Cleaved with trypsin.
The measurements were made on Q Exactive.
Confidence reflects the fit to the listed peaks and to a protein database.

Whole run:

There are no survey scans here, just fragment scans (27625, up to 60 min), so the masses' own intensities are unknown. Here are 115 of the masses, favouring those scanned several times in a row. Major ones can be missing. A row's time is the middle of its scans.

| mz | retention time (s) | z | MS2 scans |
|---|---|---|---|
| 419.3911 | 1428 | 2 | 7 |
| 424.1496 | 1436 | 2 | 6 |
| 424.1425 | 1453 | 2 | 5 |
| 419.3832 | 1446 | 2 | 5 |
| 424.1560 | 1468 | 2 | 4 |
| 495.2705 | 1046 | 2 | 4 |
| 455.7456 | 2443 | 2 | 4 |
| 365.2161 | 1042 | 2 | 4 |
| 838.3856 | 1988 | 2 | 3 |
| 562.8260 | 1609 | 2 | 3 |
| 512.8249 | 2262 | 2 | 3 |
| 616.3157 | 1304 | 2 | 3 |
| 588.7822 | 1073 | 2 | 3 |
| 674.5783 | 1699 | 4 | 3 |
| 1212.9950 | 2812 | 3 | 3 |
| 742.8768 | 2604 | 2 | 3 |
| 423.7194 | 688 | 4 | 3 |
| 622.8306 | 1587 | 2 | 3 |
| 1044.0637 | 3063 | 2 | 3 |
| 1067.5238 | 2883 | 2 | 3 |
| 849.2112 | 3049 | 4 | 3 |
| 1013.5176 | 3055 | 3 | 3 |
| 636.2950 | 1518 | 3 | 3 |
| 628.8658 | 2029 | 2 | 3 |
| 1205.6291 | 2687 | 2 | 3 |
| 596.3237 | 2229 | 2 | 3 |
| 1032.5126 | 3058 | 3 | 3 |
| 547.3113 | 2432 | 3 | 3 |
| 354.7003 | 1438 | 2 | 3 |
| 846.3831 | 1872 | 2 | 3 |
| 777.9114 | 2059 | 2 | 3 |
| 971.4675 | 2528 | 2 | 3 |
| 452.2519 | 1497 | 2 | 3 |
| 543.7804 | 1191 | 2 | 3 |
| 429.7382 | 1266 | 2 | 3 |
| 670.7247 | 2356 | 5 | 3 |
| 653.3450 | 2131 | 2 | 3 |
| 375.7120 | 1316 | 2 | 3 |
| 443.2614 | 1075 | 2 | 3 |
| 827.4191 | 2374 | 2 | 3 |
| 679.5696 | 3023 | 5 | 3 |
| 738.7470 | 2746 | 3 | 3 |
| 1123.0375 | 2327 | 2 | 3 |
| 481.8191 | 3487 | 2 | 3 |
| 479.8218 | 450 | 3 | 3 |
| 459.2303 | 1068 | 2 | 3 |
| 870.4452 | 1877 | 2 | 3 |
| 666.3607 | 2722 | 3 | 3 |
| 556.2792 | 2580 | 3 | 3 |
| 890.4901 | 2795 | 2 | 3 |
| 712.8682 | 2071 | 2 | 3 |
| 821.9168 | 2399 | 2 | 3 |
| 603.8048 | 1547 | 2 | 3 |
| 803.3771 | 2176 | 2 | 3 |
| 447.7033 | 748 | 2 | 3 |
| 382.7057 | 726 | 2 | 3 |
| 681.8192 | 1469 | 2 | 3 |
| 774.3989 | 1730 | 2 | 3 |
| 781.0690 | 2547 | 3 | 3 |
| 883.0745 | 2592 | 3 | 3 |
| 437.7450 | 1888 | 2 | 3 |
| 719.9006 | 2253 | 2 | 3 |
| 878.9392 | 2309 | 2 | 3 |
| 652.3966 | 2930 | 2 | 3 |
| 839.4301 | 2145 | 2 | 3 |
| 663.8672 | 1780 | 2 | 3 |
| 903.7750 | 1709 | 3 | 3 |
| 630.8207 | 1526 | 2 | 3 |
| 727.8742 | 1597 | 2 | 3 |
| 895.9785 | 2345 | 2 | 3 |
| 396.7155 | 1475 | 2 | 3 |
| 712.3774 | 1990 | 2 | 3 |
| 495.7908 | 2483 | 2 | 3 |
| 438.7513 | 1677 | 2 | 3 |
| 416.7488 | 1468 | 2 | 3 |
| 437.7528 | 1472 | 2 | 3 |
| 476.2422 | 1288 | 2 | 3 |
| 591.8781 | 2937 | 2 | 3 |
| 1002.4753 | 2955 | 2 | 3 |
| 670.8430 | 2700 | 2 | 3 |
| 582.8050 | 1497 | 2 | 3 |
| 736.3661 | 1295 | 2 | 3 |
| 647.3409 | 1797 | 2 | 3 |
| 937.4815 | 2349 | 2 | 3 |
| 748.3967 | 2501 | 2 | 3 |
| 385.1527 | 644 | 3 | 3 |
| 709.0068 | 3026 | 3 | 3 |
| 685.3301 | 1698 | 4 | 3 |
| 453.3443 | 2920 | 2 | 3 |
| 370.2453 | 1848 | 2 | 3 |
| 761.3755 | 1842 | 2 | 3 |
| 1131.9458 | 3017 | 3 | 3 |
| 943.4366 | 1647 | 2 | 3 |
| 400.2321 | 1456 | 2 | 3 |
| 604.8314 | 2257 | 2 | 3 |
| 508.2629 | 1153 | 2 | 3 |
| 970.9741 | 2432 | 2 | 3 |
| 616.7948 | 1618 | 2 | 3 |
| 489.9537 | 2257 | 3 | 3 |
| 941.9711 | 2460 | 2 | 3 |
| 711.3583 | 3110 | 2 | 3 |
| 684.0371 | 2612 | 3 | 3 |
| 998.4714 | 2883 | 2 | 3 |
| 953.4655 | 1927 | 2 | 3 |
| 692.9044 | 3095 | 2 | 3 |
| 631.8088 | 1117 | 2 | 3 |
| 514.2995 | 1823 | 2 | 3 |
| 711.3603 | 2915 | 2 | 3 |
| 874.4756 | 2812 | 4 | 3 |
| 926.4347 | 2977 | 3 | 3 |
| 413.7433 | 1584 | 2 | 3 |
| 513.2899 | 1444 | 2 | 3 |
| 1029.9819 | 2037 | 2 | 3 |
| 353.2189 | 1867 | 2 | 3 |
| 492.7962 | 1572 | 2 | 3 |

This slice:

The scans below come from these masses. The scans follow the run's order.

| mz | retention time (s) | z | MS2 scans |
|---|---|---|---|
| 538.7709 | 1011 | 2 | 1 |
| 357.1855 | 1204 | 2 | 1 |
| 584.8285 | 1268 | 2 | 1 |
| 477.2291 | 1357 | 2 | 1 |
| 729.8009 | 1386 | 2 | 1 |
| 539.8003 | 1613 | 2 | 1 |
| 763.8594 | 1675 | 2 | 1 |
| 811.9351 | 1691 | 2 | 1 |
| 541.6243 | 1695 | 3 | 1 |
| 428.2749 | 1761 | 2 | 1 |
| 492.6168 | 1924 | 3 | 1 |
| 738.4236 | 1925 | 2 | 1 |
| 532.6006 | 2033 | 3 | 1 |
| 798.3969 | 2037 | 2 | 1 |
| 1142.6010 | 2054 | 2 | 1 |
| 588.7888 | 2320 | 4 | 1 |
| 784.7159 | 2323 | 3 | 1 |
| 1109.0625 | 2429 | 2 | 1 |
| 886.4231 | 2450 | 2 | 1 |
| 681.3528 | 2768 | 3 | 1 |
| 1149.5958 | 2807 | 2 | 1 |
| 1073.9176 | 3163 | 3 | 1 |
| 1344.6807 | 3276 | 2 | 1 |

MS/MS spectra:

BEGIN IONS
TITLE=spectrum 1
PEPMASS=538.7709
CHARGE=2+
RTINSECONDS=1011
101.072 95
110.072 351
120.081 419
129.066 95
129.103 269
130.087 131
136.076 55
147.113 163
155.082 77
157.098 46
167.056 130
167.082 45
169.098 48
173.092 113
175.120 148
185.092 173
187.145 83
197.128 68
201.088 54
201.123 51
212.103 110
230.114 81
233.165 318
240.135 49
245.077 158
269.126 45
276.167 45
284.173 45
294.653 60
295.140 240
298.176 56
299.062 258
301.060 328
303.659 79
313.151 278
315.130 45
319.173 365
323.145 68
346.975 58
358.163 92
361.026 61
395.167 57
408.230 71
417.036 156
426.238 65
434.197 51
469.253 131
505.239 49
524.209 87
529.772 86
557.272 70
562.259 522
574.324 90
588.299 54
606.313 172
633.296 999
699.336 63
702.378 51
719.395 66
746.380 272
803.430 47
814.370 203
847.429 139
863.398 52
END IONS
Sequence: GATTIAGADGSR
Conf.: 0.99
Other candidates: -
Matched peaks:
175.120,y1
319.173,y3
434.197,y4
505.239,y5
562.259,y6
633.296,y7
746.380,y8
847.429,y9
129.066,b2
230.114,b3
212.103,b3-H2O
313.151,b4-H2O
426.238,b5-H2O
101.072,a2
315.130,int(AGAD)

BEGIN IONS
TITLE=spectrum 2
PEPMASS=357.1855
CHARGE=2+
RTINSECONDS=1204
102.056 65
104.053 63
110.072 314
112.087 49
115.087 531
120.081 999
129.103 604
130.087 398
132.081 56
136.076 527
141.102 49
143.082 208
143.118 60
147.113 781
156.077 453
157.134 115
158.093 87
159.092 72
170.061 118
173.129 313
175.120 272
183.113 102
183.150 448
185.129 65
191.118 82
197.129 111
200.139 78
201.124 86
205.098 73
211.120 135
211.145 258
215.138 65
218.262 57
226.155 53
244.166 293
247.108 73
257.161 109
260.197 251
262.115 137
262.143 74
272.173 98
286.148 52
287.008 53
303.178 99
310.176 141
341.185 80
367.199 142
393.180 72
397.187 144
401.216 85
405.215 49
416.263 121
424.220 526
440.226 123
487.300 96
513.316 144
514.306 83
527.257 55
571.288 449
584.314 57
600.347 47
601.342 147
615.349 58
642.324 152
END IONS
Sequence: AAFGGYK
Conf.: 0.99
Other candidates: -
Matched peaks:
147.113,y1
310.176,y2
367.199,y3
424.220,y4
571.288,y5
286.148,y5++
642.324,y6
143.082,b2
129.103,y1-H2O
130.087,y1-NH3
115.087,a2
205.098,int(FG)
120.081,immonium F
136.076,immonium Y

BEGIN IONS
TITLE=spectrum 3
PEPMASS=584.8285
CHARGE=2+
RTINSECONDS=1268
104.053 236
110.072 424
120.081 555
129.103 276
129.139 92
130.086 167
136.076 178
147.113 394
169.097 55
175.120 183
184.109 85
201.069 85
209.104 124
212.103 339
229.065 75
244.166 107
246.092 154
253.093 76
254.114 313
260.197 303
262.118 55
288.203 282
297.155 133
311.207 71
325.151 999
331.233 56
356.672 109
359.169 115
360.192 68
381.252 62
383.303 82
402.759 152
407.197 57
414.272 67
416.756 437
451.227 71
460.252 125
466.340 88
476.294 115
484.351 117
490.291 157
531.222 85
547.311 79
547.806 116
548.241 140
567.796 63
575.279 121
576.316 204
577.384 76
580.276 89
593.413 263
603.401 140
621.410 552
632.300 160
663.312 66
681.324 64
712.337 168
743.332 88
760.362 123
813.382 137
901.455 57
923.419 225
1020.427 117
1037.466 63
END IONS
Sequence: no confident match

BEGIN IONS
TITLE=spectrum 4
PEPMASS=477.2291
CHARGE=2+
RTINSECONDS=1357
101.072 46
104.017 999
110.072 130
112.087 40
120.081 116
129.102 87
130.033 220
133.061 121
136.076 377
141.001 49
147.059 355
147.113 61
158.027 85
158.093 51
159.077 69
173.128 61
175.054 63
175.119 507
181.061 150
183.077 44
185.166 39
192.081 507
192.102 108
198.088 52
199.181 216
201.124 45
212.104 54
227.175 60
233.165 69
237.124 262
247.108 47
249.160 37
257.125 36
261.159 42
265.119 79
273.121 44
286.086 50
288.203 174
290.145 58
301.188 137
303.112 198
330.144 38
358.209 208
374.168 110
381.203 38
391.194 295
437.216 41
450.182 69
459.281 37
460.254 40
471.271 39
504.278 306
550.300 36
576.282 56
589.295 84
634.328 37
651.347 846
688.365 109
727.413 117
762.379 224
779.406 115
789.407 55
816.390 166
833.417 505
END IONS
Sequence: C[Propionamide]QFITN[Deamidated]R
Conf.: 0.99
Other candidates: -
Matched peaks:
175.119,y1
290.145,y2
391.194,y3
504.278,y4
651.347,y5
779.406,y6
303.112,b2
450.182,b3
158.093,y1-NH3
273.121,y2-NH3
374.168,y3-NH3
762.379,y6-NH3
381.203,y6-H2O++
286.086,b2-NH3
147.059,a1
101.072,immonium Q
112.087,immonium R-NH3
120.081,immonium F

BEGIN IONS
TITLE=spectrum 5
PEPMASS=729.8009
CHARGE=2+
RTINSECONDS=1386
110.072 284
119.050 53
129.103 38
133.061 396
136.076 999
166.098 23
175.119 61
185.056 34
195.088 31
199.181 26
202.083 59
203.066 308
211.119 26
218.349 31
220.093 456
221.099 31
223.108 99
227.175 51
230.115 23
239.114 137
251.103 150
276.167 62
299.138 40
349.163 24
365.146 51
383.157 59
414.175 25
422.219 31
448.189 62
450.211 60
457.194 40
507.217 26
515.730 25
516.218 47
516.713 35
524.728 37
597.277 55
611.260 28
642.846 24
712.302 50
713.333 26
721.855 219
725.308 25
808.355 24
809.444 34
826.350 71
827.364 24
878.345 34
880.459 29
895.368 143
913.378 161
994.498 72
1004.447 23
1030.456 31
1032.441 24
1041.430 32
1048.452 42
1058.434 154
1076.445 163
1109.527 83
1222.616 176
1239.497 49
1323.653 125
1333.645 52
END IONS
Sequence: TPNHFDNSYYSN
Conf.: 0.99
Other candidates: -
Matched peaks:
133.061,y1
220.093,y2
383.157,y3
450.211,b4
597.277,b5
712.302,b6
826.350,b7
913.378,b8
457.194,b8++
1076.445,b9
1239.497,b10
202.083,y2-H2O
203.066,y2-NH3
365.146,y3-H2O
895.368,b8-H2O
448.189,b8-H2O++
1058.434,b9-H2O
611.260,b10-H2O++
1048.452,a9
223.108,int(SY-CO)
251.103,int(SY)
349.163,int(PNH)
110.072,immonium H
136.076,immonium Y
221.099,y2 13C

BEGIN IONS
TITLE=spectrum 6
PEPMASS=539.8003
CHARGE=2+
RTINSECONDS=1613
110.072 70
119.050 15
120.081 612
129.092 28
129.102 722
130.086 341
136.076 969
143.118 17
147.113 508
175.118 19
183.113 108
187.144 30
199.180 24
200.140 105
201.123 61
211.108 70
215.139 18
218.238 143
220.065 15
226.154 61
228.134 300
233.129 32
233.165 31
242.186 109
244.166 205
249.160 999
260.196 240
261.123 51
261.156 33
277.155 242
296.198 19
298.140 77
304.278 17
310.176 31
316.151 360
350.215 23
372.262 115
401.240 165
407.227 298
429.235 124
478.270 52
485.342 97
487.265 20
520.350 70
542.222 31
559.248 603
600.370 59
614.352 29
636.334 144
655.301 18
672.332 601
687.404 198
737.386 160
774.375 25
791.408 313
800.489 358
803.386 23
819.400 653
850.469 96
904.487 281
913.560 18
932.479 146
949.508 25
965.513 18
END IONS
Sequence: LNLTGTAPYK selected as M+1
Conf.: 0.95
Other candidates: -
Matched peaks:
147.113,y1
310.176,y2
407.227,y3
478.270,y4
636.334,y6
737.386,y7
850.469,y8
228.134,b2
129.102,y1-H2O
130.086,y1-NH3
211.108,b2-NH3
200.140,a2
136.076,immonium Y

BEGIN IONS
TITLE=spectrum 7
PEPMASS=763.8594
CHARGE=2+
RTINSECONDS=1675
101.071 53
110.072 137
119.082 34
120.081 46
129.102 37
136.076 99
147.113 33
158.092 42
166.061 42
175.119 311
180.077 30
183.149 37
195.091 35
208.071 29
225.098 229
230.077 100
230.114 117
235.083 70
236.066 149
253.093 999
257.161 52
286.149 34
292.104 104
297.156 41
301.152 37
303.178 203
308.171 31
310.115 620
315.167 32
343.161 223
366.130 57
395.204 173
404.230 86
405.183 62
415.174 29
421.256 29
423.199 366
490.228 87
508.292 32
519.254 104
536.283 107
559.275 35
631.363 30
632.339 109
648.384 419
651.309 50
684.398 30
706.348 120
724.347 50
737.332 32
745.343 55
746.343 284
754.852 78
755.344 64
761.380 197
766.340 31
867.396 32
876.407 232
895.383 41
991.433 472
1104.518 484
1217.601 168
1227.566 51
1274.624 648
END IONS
Sequence: DHGLIDDEISEQR
Conf.: 0.99
Other candidates: -
Matched peaks:
175.119,y1
303.178,y2
519.254,y4
632.339,y5
761.380,y6
876.407,y7
991.433,y8
1104.518,y9
1217.601,y10
1274.624,y11
706.348,y12++
253.093,b2
310.115,b3
423.199,b4
536.283,b5
651.309,b6
766.340,b7
895.383,b8
158.092,y1-NH3
286.149,y2-NH3
235.083,b2-H2O
292.104,b3-H2O
225.098,a2
395.204,a4
508.292,a5
754.852,prec-H2O++
755.344,prec-NH3++
308.171,int(HGL)
421.256,int(HGLI)
101.071,immonium Q
110.072,immonium H

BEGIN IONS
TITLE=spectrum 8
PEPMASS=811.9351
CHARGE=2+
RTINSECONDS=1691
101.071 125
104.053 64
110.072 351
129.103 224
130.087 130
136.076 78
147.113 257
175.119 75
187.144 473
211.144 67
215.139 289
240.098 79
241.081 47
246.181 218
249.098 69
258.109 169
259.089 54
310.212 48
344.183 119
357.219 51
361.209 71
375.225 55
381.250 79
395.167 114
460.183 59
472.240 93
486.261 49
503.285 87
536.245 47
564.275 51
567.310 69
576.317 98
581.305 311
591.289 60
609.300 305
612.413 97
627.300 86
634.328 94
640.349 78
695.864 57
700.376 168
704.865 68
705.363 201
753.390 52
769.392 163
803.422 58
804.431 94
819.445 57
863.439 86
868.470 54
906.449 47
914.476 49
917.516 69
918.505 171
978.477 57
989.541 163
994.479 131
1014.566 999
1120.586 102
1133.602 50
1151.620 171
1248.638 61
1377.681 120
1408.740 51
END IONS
Sequence: TIEQHPLVAMQEVK
Conf.: 0.99
Other candidates: -
Matched peaks:
147.113,y1
246.181,y2
375.225,y3
503.285,y4
634.328,y5
705.363,y6
804.431,y7
917.516,y8
1014.566,y9
1151.620,y10
576.317,y10++
640.349,y11++
1408.740,y12
704.865,y12++
215.139,b2
344.183,b3
472.240,b4
609.300,b5
819.445,b7
918.505,b8
989.541,b9
1120.586,b10
1248.638,b11
1377.681,b12
129.103,y1-H2O
130.087,y1-NH3
357.219,y3-H2O
486.261,y4-NH3
1133.602,y10-H2O
567.310,y10-H2O++
695.864,y12-H2O++
591.289,b5-H2O
187.144,a2
581.305,a5
803.422,prec-NH3++
211.144,int(PL)
240.098,int(EQ-H2O)
258.109,int(EQ)
310.212,int(PLV)
381.250,int(PLVA)
395.167,int(EQH)
101.071,immonium Q
104.053,immonium M
110.072,immonium H

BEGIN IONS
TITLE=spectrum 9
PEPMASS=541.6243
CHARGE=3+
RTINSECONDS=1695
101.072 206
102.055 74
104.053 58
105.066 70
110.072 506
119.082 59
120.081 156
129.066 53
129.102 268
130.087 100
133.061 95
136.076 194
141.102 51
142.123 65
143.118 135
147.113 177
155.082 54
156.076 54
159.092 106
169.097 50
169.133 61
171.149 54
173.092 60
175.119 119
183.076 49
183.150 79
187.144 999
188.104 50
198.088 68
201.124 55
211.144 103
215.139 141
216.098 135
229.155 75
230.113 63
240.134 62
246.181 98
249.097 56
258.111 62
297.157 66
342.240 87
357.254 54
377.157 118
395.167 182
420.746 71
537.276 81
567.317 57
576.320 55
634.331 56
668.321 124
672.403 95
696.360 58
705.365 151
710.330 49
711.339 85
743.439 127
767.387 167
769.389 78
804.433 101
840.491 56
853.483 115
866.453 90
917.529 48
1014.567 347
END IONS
Same neutral mass as scan 8, at another charge and at about the same time. Recurring here: scan 8's y1, y2, y5, y6, y7, y8, y9 and y10++.
Sequence: TIEQHPLVAMQEVK
Conf.: 0.99
Other candidates: -
Matched peaks:
147.113,y1
246.181,y2
634.331,y5
705.365,y6
804.433,y7
917.529,y8
1014.567,y9
576.320,y10++
215.139,b2
129.102,y1-H2O
130.087,y1-NH3
229.155,y2-NH3
567.317,y10-H2O++
696.360,y12-NH3++
187.144,a2
183.150,int(PL-CO)
211.144,int(PL)
230.113,int(EQ-CO)
258.111,int(EQ)
377.157,int(EQH-H2O)
395.167,int(EQH)
101.072,immonium Q
102.055,immonium E
104.053,immonium M
110.072,immonium H

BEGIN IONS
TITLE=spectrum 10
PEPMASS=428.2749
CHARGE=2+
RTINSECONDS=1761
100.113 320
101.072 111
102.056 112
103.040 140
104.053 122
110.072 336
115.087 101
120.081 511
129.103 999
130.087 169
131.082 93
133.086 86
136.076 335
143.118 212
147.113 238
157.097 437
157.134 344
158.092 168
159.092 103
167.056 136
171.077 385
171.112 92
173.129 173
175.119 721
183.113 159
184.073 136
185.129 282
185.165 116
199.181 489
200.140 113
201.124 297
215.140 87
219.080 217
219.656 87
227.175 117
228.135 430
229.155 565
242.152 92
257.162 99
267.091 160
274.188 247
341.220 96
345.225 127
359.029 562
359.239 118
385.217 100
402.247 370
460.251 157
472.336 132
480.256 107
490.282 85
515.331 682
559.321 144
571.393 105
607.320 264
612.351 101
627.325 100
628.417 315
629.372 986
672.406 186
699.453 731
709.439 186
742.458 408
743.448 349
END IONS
Sequence: ILNLGAVR
Conf.: 0.99
Other candidates: -
Matched peaks:
175.119,y1
274.188,y2
345.225,y3
402.247,y4
515.331,y5
629.372,y6
742.458,y7
227.175,b2
341.220,b3
158.092,y1-NH3
257.162,y2-NH3
385.217,y4-NH3
612.351,y6-NH3
199.181,a2
228.135,int(GAV)
242.152,int(LGA)

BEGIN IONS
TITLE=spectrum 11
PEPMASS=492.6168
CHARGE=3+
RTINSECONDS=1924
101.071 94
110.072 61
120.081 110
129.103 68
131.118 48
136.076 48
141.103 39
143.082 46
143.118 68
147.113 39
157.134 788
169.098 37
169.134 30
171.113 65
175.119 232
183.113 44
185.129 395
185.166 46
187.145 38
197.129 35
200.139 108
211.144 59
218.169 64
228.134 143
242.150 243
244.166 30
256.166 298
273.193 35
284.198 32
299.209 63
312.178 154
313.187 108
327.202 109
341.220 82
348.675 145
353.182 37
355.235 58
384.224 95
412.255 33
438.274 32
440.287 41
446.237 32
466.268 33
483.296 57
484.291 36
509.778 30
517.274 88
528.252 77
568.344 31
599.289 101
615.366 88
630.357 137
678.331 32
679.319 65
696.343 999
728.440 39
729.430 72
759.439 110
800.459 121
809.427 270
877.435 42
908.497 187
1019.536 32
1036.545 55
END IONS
Sequence: AIAALQVLPASEHR
Conf.: 0.99
Other candidates: -
Matched peaks:
175.119,y1
312.178,y2
528.252,y4
599.289,y5
696.343,y6
348.675,y6++
809.427,y7
908.497,y8
1036.545,y9
185.129,b2
256.166,b3
327.202,b4
440.287,b5
568.344,b6
678.331,y6-H2O
679.319,y6-NH3
446.237,y8-NH3++
1019.536,y9-NH3
509.778,y9-H2O++
157.134,a2
299.209,a4
141.103,int(PA-CO)
143.082,int(AA)
169.098,int(PA)
200.139,int(QV-CO)
211.144,int(LP)
228.134,int(QV)
242.150,int(LQ)
313.187,int(ALQ)
341.220,int(LQV)
384.224,int(AALQ)
412.255,int(ALQV)
438.274,int(QVLP)
101.071,immonium Q
110.072,immonium H

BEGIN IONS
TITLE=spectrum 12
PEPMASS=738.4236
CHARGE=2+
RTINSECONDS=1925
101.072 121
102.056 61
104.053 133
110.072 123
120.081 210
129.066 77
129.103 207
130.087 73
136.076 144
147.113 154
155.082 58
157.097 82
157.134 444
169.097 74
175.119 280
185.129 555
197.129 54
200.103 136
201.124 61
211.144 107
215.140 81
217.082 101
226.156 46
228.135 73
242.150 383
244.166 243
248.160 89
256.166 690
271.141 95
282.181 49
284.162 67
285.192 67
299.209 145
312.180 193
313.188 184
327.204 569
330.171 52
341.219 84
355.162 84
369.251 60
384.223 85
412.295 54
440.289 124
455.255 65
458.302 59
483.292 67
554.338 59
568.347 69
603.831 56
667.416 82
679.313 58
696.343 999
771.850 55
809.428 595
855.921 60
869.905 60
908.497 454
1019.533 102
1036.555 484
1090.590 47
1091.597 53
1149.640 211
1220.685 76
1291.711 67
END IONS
The same neutral mass as scan 11, in a different charge state and at about the same time. Recurring here: scan 11's b5, b6, y1, y2, y6, y7, y8 and y9.
Sequence: AIAALQVLPASEHR
Conf.: 0.99
Other candidates: -
Matched peaks:
175.119,y1
312.180,y2
696.343,y6
809.428,y7
908.497,y8
1036.555,y9
1149.640,y10
1220.685,y11
1291.711,y12
185.129,b2
256.166,b3
327.204,b4
440.289,b5
568.347,b6
667.416,b7
679.313,y6-NH3
1019.533,y9-NH3
157.134,a2
299.209,a4
412.295,a5
169.097,int(PA)
211.144,int(LP)
217.082,int(SE)
228.135,int(QV)
242.150,int(LQ)
282.181,int(LPA)
313.188,int(ALQ)
341.219,int(LQV)
369.251,int(IAAL)
384.223,int(AALQ)
101.072,immonium Q
102.056,immonium E
110.072,immonium H

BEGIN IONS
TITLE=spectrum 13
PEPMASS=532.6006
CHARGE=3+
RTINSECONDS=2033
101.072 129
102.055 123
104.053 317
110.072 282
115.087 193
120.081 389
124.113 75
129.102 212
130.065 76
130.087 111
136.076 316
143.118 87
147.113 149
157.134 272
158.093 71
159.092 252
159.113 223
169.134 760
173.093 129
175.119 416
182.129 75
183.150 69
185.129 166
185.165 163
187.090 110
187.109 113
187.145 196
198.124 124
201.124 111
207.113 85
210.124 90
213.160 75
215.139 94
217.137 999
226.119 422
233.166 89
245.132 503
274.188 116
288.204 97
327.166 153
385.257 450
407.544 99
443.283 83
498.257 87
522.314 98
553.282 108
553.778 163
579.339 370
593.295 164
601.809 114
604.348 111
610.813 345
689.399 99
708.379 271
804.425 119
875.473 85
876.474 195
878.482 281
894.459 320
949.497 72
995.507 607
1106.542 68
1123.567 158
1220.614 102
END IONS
Sequence: IMMPQTWEGHPLR
Conf.: 0.99
Other candidates: -
Matched peaks:
175.119,y1
288.204,y2
385.257,y3
522.314,y4
579.339,y5
708.379,y6
894.459,y7
995.507,y8
498.257,y8++
1123.567,y9
1220.614,y10
610.813,y10++
407.544,y10+++
245.132,b2
158.093,y1-NH3
1106.542,y9-NH3
553.282,y9-H2O++
553.778,y9-NH3++
601.809,y10-H2O++
217.137,a2
198.124,int(PQ-CO)
226.119,int(PQ)
327.166,int(PQT)
101.072,immonium Q
102.055,immonium E
104.053,immonium M
110.072,immonium H
159.092,immonium W

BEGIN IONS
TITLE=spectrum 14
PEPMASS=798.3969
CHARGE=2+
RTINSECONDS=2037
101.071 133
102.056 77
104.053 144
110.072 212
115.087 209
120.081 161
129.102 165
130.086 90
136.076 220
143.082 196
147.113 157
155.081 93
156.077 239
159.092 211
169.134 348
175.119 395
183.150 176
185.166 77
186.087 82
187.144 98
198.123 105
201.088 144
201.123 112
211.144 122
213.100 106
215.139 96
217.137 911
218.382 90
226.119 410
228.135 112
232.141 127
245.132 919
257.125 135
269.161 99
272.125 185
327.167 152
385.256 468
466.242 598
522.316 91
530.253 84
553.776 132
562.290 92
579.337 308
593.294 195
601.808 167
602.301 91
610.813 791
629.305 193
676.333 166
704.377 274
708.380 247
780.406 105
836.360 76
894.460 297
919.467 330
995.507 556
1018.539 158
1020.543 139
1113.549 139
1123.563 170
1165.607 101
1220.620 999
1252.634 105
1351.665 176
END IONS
The same neutral mass as scan 13, at another charge and at about the same time. The peaks in common include that scan's y4, y5, y6, y7, y8, y9, y10 and y10++.
Sequence: IMMPQTWEGHPLR
Conf.: 0.99
Other candidates: -
Matched peaks:
175.119,y1
385.256,y3
522.316,y4
579.337,y5
708.380,y6
894.460,y7
995.507,y8
1123.563,y9
562.290,y9++
1220.620,y10
610.813,y10++
1351.665,y11
676.333,y11++
245.132,b2
553.776,y9-NH3++
601.808,y10-H2O++
602.301,y10-NH3++
217.137,a2
183.150,int(PL-CO)
198.123,int(PQ-CO)
211.144,int(PL)
226.119,int(PQ)
327.167,int(PQT)
101.071,immonium Q
102.056,immonium E
104.053,immonium M
110.072,immonium H
159.092,immonium W

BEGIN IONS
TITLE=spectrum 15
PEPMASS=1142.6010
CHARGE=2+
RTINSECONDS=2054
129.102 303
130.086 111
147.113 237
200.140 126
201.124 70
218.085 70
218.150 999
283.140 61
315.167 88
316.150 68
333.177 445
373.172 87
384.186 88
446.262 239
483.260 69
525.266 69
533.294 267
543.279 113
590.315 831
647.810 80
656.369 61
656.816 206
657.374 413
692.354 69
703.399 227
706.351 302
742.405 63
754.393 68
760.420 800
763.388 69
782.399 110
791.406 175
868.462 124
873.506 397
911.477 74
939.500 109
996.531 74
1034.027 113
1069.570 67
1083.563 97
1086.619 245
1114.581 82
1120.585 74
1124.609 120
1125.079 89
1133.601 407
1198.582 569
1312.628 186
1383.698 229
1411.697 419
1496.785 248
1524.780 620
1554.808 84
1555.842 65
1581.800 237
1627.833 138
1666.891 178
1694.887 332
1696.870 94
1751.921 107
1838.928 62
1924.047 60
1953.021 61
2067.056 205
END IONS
Sequence: AGTATVRPNAGSDNVLGLGSLDAK
Conf.: 0.99
Other candidates: -
Matched peaks:
147.113,y1
218.150,y2
333.177,y3
446.262,y4
533.294,y5
590.315,y6
703.399,y7
760.420,y8
873.506,y9
1086.619,y11
1627.833,y17
657.374,b7
868.462,b9
939.500,b10
996.531,b11
1083.563,b12
1198.582,b13
1312.628,b14
656.816,b14++
1411.697,b15
706.351,b15++
1524.780,b16
1581.800,b17
791.406,b17++
1694.887,b18
1751.921,b19
1838.928,b20
2067.056,b22
1034.027,b22++
129.102,y1-H2O
130.086,y1-NH3
200.140,y2-H2O
201.124,y2-NH3
315.167,y3-H2O
316.150,y3-NH3
742.405,y8-H2O
283.140,b4-H2O
384.186,b5-H2O
483.260,b6-H2O
647.810,b14-H2O++
782.399,b17-H2O++
1383.698,a15
1496.785,a16
1666.891,a18
1133.601,prec-H2O++
373.172,int(GSLD)

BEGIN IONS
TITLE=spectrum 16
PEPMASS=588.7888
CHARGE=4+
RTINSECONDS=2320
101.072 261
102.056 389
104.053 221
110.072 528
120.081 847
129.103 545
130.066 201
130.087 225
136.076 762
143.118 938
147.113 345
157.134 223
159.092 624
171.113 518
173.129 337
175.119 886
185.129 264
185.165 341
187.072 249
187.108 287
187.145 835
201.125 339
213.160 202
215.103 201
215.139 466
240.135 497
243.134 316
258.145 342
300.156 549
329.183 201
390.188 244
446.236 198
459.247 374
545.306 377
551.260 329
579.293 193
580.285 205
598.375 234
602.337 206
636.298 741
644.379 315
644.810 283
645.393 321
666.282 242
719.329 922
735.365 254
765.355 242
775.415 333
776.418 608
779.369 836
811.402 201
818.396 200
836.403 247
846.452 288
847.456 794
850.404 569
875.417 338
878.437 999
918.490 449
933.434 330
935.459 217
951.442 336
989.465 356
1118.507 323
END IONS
Sequence: KGYATDVDTIGIENGVMEFHR
Conf.: 0.99
Other candidates: -
Matched peaks:
175.119,y1
459.247,y3
719.329,y5
818.396,y6
875.417,y7
989.465,y8
1118.507,y9
644.810,y11++
636.298,b6
735.365,b7
850.404,b8
951.442,b9
933.434,b9-H2O
300.156,int(GIE)
102.056,immonium E
104.053,immonium M
110.072,immonium H
120.081,immonium F
136.076,immonium Y
Probably co-isolated: GSLAAMVVAAER [z=2] - b3 258.145, b4 329.183, y4 446.236, y5 545.306, y7 775.415, y8 846.452

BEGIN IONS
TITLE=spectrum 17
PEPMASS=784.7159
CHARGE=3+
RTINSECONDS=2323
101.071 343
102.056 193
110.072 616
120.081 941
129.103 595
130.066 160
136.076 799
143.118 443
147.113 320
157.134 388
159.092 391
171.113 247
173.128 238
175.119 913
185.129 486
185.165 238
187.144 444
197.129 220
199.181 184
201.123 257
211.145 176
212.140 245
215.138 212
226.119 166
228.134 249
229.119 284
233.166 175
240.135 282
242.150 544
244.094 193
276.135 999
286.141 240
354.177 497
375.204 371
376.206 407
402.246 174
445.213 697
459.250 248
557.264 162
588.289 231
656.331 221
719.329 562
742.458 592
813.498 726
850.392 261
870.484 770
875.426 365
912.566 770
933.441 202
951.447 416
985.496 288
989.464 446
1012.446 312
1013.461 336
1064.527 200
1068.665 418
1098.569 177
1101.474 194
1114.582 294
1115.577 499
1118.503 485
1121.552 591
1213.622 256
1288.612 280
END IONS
Same neutral mass as scan 16, in a different charge state and at about the same time. Shared peaks include scan 16's b8, b9, y1, y3, y5, y7, y8 and y9.
Sequence: KGYATDVDTIGIENGVMEFHR
Conf.: 0.99
Other candidates: -
Matched peaks:
175.119,y1
459.250,y3
588.289,y4
719.329,y5
875.426,y7
989.464,y8
1118.503,y9
1288.612,y11
850.392,b8
951.447,b9
1064.527,b10
1121.552,b11
1101.474,y9-NH3
933.441,b9-H2O
102.056,immonium E
110.072,immonium H
120.081,immonium F
136.076,immonium Y

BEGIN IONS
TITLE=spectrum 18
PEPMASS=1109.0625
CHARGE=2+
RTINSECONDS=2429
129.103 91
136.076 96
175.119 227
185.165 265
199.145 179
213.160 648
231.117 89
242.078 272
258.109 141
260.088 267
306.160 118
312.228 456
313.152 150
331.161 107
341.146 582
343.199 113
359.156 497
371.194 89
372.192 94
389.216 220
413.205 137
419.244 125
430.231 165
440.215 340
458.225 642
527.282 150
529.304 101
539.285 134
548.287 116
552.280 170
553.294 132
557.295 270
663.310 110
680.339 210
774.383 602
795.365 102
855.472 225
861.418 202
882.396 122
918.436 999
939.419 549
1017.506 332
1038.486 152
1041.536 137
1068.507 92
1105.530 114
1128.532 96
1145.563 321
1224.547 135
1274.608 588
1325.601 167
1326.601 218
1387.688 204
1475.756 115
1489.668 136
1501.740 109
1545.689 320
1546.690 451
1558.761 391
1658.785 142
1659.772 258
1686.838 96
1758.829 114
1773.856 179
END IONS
Sequence: IVVMSQGNIEQVGSPEEIMR selected as M+1
Conf.: 0.99
Other candidates: -
Matched peaks:
175.119,y1
306.160,y2
419.244,y3
548.287,y4
774.383,y6
861.418,y7
918.436,y8
1017.506,y9
1145.563,y10
1274.608,y11
1387.688,y12
1501.740,y13
1558.761,y14
1773.856,y16
213.160,b2
312.228,b3
1128.532,y10-NH3
185.165,a2
199.145,int(VV)
231.117,int(VM)
258.109,int(EQ)
371.194,int(IEQ)

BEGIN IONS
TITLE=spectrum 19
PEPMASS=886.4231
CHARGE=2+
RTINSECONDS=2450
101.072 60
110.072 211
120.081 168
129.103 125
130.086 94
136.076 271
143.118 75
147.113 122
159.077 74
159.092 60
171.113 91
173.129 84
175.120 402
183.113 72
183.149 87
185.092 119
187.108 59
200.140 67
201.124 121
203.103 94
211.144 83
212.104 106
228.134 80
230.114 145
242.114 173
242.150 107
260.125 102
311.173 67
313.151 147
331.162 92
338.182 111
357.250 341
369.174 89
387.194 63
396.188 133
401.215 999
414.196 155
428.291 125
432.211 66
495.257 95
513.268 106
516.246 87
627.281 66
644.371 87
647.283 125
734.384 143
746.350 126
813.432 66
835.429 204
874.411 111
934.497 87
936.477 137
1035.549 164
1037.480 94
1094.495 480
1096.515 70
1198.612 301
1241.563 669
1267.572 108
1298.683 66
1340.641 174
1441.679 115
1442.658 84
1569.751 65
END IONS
Sequence: TTGATVFGYQVMDPER
Conf.: 0.99
Other candidates: -
Matched peaks:
175.120,y1
401.215,y3
516.246,y4
647.283,y5
746.350,y6
874.411,y7
1037.480,y8
1094.495,y9
1241.563,y10
1340.641,y11
1441.679,y12
1569.751,y14
203.103,b2
260.125,b3
331.162,b4
432.211,b5
185.092,b2-H2O
242.114,b3-H2O
313.151,b4-H2O
414.196,b5-H2O
513.268,b6-H2O
159.077,int(TG)
173.129,int(TV-CO)
183.113,int(TV-H2O)
200.140,int(QV-CO)
201.124,int(TV)
212.104,int(TGA-H2O)
228.134,int(QV)
230.114,int(TGA)
101.072,immonium Q
120.081,immonium F
136.076,immonium Y
Probably co-isolated: ADISSVYTVTGPLYER [z=2] - y6 734.384, y7 835.429, y8 934.497, y9 1035.549, y10 1198.612

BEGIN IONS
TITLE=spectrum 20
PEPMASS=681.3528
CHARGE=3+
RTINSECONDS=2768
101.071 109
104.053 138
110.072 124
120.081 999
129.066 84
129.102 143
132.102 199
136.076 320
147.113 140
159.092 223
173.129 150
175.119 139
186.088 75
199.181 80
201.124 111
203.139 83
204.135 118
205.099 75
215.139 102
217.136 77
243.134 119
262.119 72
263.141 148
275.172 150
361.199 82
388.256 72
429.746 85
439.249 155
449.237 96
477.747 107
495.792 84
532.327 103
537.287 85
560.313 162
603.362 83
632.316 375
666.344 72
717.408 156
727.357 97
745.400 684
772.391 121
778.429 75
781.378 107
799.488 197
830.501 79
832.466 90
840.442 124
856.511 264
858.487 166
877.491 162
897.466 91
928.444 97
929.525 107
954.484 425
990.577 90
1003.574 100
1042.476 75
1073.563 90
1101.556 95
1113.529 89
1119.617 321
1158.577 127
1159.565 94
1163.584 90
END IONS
Sequence: RYPSGALLAANFDDYLAGK
Conf.: 0.99
Other candidates: -
Matched peaks:
147.113,y1
204.135,y2
275.172,y3
388.256,y4
666.344,y6
781.378,y7
928.444,y8
1042.476,y9
1113.529,y10
632.316,b6
745.400,b7
858.487,b8
429.746,b8++
929.525,b9
129.102,y1-H2O
717.408,a7
120.081,immonium F
136.076,immonium Y

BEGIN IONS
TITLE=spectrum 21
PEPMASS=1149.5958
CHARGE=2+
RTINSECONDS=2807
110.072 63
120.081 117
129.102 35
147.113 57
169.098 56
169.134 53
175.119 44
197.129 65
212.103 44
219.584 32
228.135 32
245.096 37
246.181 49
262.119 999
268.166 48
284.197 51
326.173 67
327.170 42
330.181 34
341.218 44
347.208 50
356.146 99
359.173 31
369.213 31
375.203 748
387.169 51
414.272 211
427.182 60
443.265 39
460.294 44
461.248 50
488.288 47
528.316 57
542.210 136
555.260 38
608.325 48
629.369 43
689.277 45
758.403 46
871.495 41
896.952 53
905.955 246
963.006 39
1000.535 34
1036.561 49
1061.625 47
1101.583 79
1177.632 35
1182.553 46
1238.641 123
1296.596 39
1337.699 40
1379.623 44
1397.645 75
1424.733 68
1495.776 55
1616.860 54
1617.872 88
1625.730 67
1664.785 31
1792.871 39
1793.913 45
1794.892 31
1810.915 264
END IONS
Sequence: FNLLPSMASVHTELENTPAVK
Conf.: 0.98
Other candidates: -
Matched peaks:
147.113,y1
246.181,y2
414.272,y4
629.369,y6
758.403,y7
871.495,y8
1000.535,y9
1101.583,y10
1238.641,y11
1337.699,y12
1424.733,y13
1495.776,y14
1810.915,y17
905.955,y17++
262.119,b2
375.203,b3
488.288,b4
129.102,y1-H2O
1792.871,y17-H2O
896.952,y17-H2O++
245.096,b2-NH3
347.208,a3
460.294,a4
169.098,int(PA)
228.135,int(NL)
268.166,int(PAV)
341.218,int(NLL)
369.213,int(TPAV)
387.169,int(PSMA)
110.072,immonium H
120.081,immonium F

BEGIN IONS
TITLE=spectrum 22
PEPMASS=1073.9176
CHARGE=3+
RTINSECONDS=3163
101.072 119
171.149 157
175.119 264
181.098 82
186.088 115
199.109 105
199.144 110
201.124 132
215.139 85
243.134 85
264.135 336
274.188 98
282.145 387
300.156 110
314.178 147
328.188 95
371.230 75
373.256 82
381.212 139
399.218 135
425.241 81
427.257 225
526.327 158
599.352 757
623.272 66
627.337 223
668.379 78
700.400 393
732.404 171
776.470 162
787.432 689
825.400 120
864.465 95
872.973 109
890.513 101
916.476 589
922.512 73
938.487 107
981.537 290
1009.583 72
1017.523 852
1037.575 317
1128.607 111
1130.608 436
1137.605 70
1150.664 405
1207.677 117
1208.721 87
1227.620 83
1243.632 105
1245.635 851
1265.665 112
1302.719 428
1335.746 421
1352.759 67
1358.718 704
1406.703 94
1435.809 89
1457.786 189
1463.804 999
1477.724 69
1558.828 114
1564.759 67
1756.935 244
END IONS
Sequence: VVDLVIHGGFLGQQPTTVIDLTESTPEVVR
Conf.: 0.99
Other candidates: -
Matched peaks:
175.119,y1
274.188,y2
373.256,y3
599.352,y5
700.400,y6
787.432,y7
916.476,y8
1017.523,y9
1130.608,y10
1245.635,y11
1358.718,y12
1457.786,y13
1558.828,y14
1756.935,y16
199.144,b2
427.257,b4
526.327,b5
776.470,b7
890.513,b9
1037.575,b10
1150.664,b11
1207.677,b12
1335.746,b13
668.379,b13++
1463.804,b14
732.404,b14++
1227.620,y11-H2O
872.973,b17-H2O++
922.512,b18-H2O++
171.149,a2
1009.583,a10
1435.809,a14
181.098,int(PT-H2O)
186.088,int(GQ)
199.109,int(PT)
201.124,int(TV)
215.139,int(LT)
282.145,int(PTT-H2O)
300.156,int(PTT)
328.188,int(VDL)
425.241,int(PEVV)
627.337,int(PTTVID)
101.072,immonium Q

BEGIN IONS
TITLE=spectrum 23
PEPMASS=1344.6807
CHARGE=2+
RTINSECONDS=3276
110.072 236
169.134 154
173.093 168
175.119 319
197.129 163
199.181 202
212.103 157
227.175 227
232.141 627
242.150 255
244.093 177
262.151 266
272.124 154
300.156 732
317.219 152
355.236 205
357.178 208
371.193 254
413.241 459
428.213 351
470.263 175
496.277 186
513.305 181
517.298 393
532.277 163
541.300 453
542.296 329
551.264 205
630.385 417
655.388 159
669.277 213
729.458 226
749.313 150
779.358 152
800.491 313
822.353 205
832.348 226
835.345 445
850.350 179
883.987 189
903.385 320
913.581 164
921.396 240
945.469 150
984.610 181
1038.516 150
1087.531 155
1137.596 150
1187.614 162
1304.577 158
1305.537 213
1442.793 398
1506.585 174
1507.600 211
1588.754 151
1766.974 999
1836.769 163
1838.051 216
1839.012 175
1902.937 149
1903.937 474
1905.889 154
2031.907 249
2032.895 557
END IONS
Sequence: LDALLEQPAFANTDVAAALNDELDR selected as M+3
Conf.: 0.35
Other candidates: LDALLEQPAFAN[Deamidated]TDVAAALNDELDR selected as M+2 (prob. 0.35)
Either deamidation, or the instrument picked a heavier isotope.
Matched peaks for the leading candidate:
175.119,y1
532.277,y4
945.469,y8
1087.531,y10
1902.937,y18
300.156,b3
413.241,b4
1903.937,y18 13C

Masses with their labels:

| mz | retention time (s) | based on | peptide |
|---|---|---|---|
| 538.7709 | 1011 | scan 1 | GATTIAGADGSR |
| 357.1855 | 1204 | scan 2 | AAFGGYK |
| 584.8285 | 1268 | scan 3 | not assigned |
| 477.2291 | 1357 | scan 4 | C[Propionamide]QFITN[Deamidated]R |
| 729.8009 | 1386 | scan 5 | TPNHFDNSYYSN |
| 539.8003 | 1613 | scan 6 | LNLTGTAPYK selected as M+1 |
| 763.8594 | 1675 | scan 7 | DHGLIDDEISEQR |
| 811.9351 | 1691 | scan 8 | TIEQHPLVAMQEVK |
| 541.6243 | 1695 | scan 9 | TIEQHPLVAMQEVK |
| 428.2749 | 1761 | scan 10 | ILNLGAVR |
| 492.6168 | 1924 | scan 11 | AIAALQVLPASEHR |
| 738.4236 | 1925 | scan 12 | AIAALQVLPASEHR |
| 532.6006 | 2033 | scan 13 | IMMPQTWEGHPLR |
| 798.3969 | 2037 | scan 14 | IMMPQTWEGHPLR |
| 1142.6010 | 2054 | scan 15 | AGTATVRPNAGSDNVLGLGSLDAK |
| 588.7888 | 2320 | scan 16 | KGYATDVDTIGIENGVMEFHR |
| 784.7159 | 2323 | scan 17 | KGYATDVDTIGIENGVMEFHR |
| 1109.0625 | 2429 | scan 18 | IVVMSQGNIEQVGSPEEIMR selected as M+1 |
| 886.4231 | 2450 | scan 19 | TTGATVFGYQVMDPER |
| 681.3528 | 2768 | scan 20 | RYPSGALLAANFDDYLAGK |
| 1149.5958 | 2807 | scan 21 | FNLLPSMASVHTELENTPAVK |
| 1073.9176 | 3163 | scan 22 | VVDLVIHGGFLGQQPTTVIDLTESTPEVVR |
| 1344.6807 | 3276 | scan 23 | LDALLEQPAFANTDVAAALNDELDR selected as M+3 (only a guess) |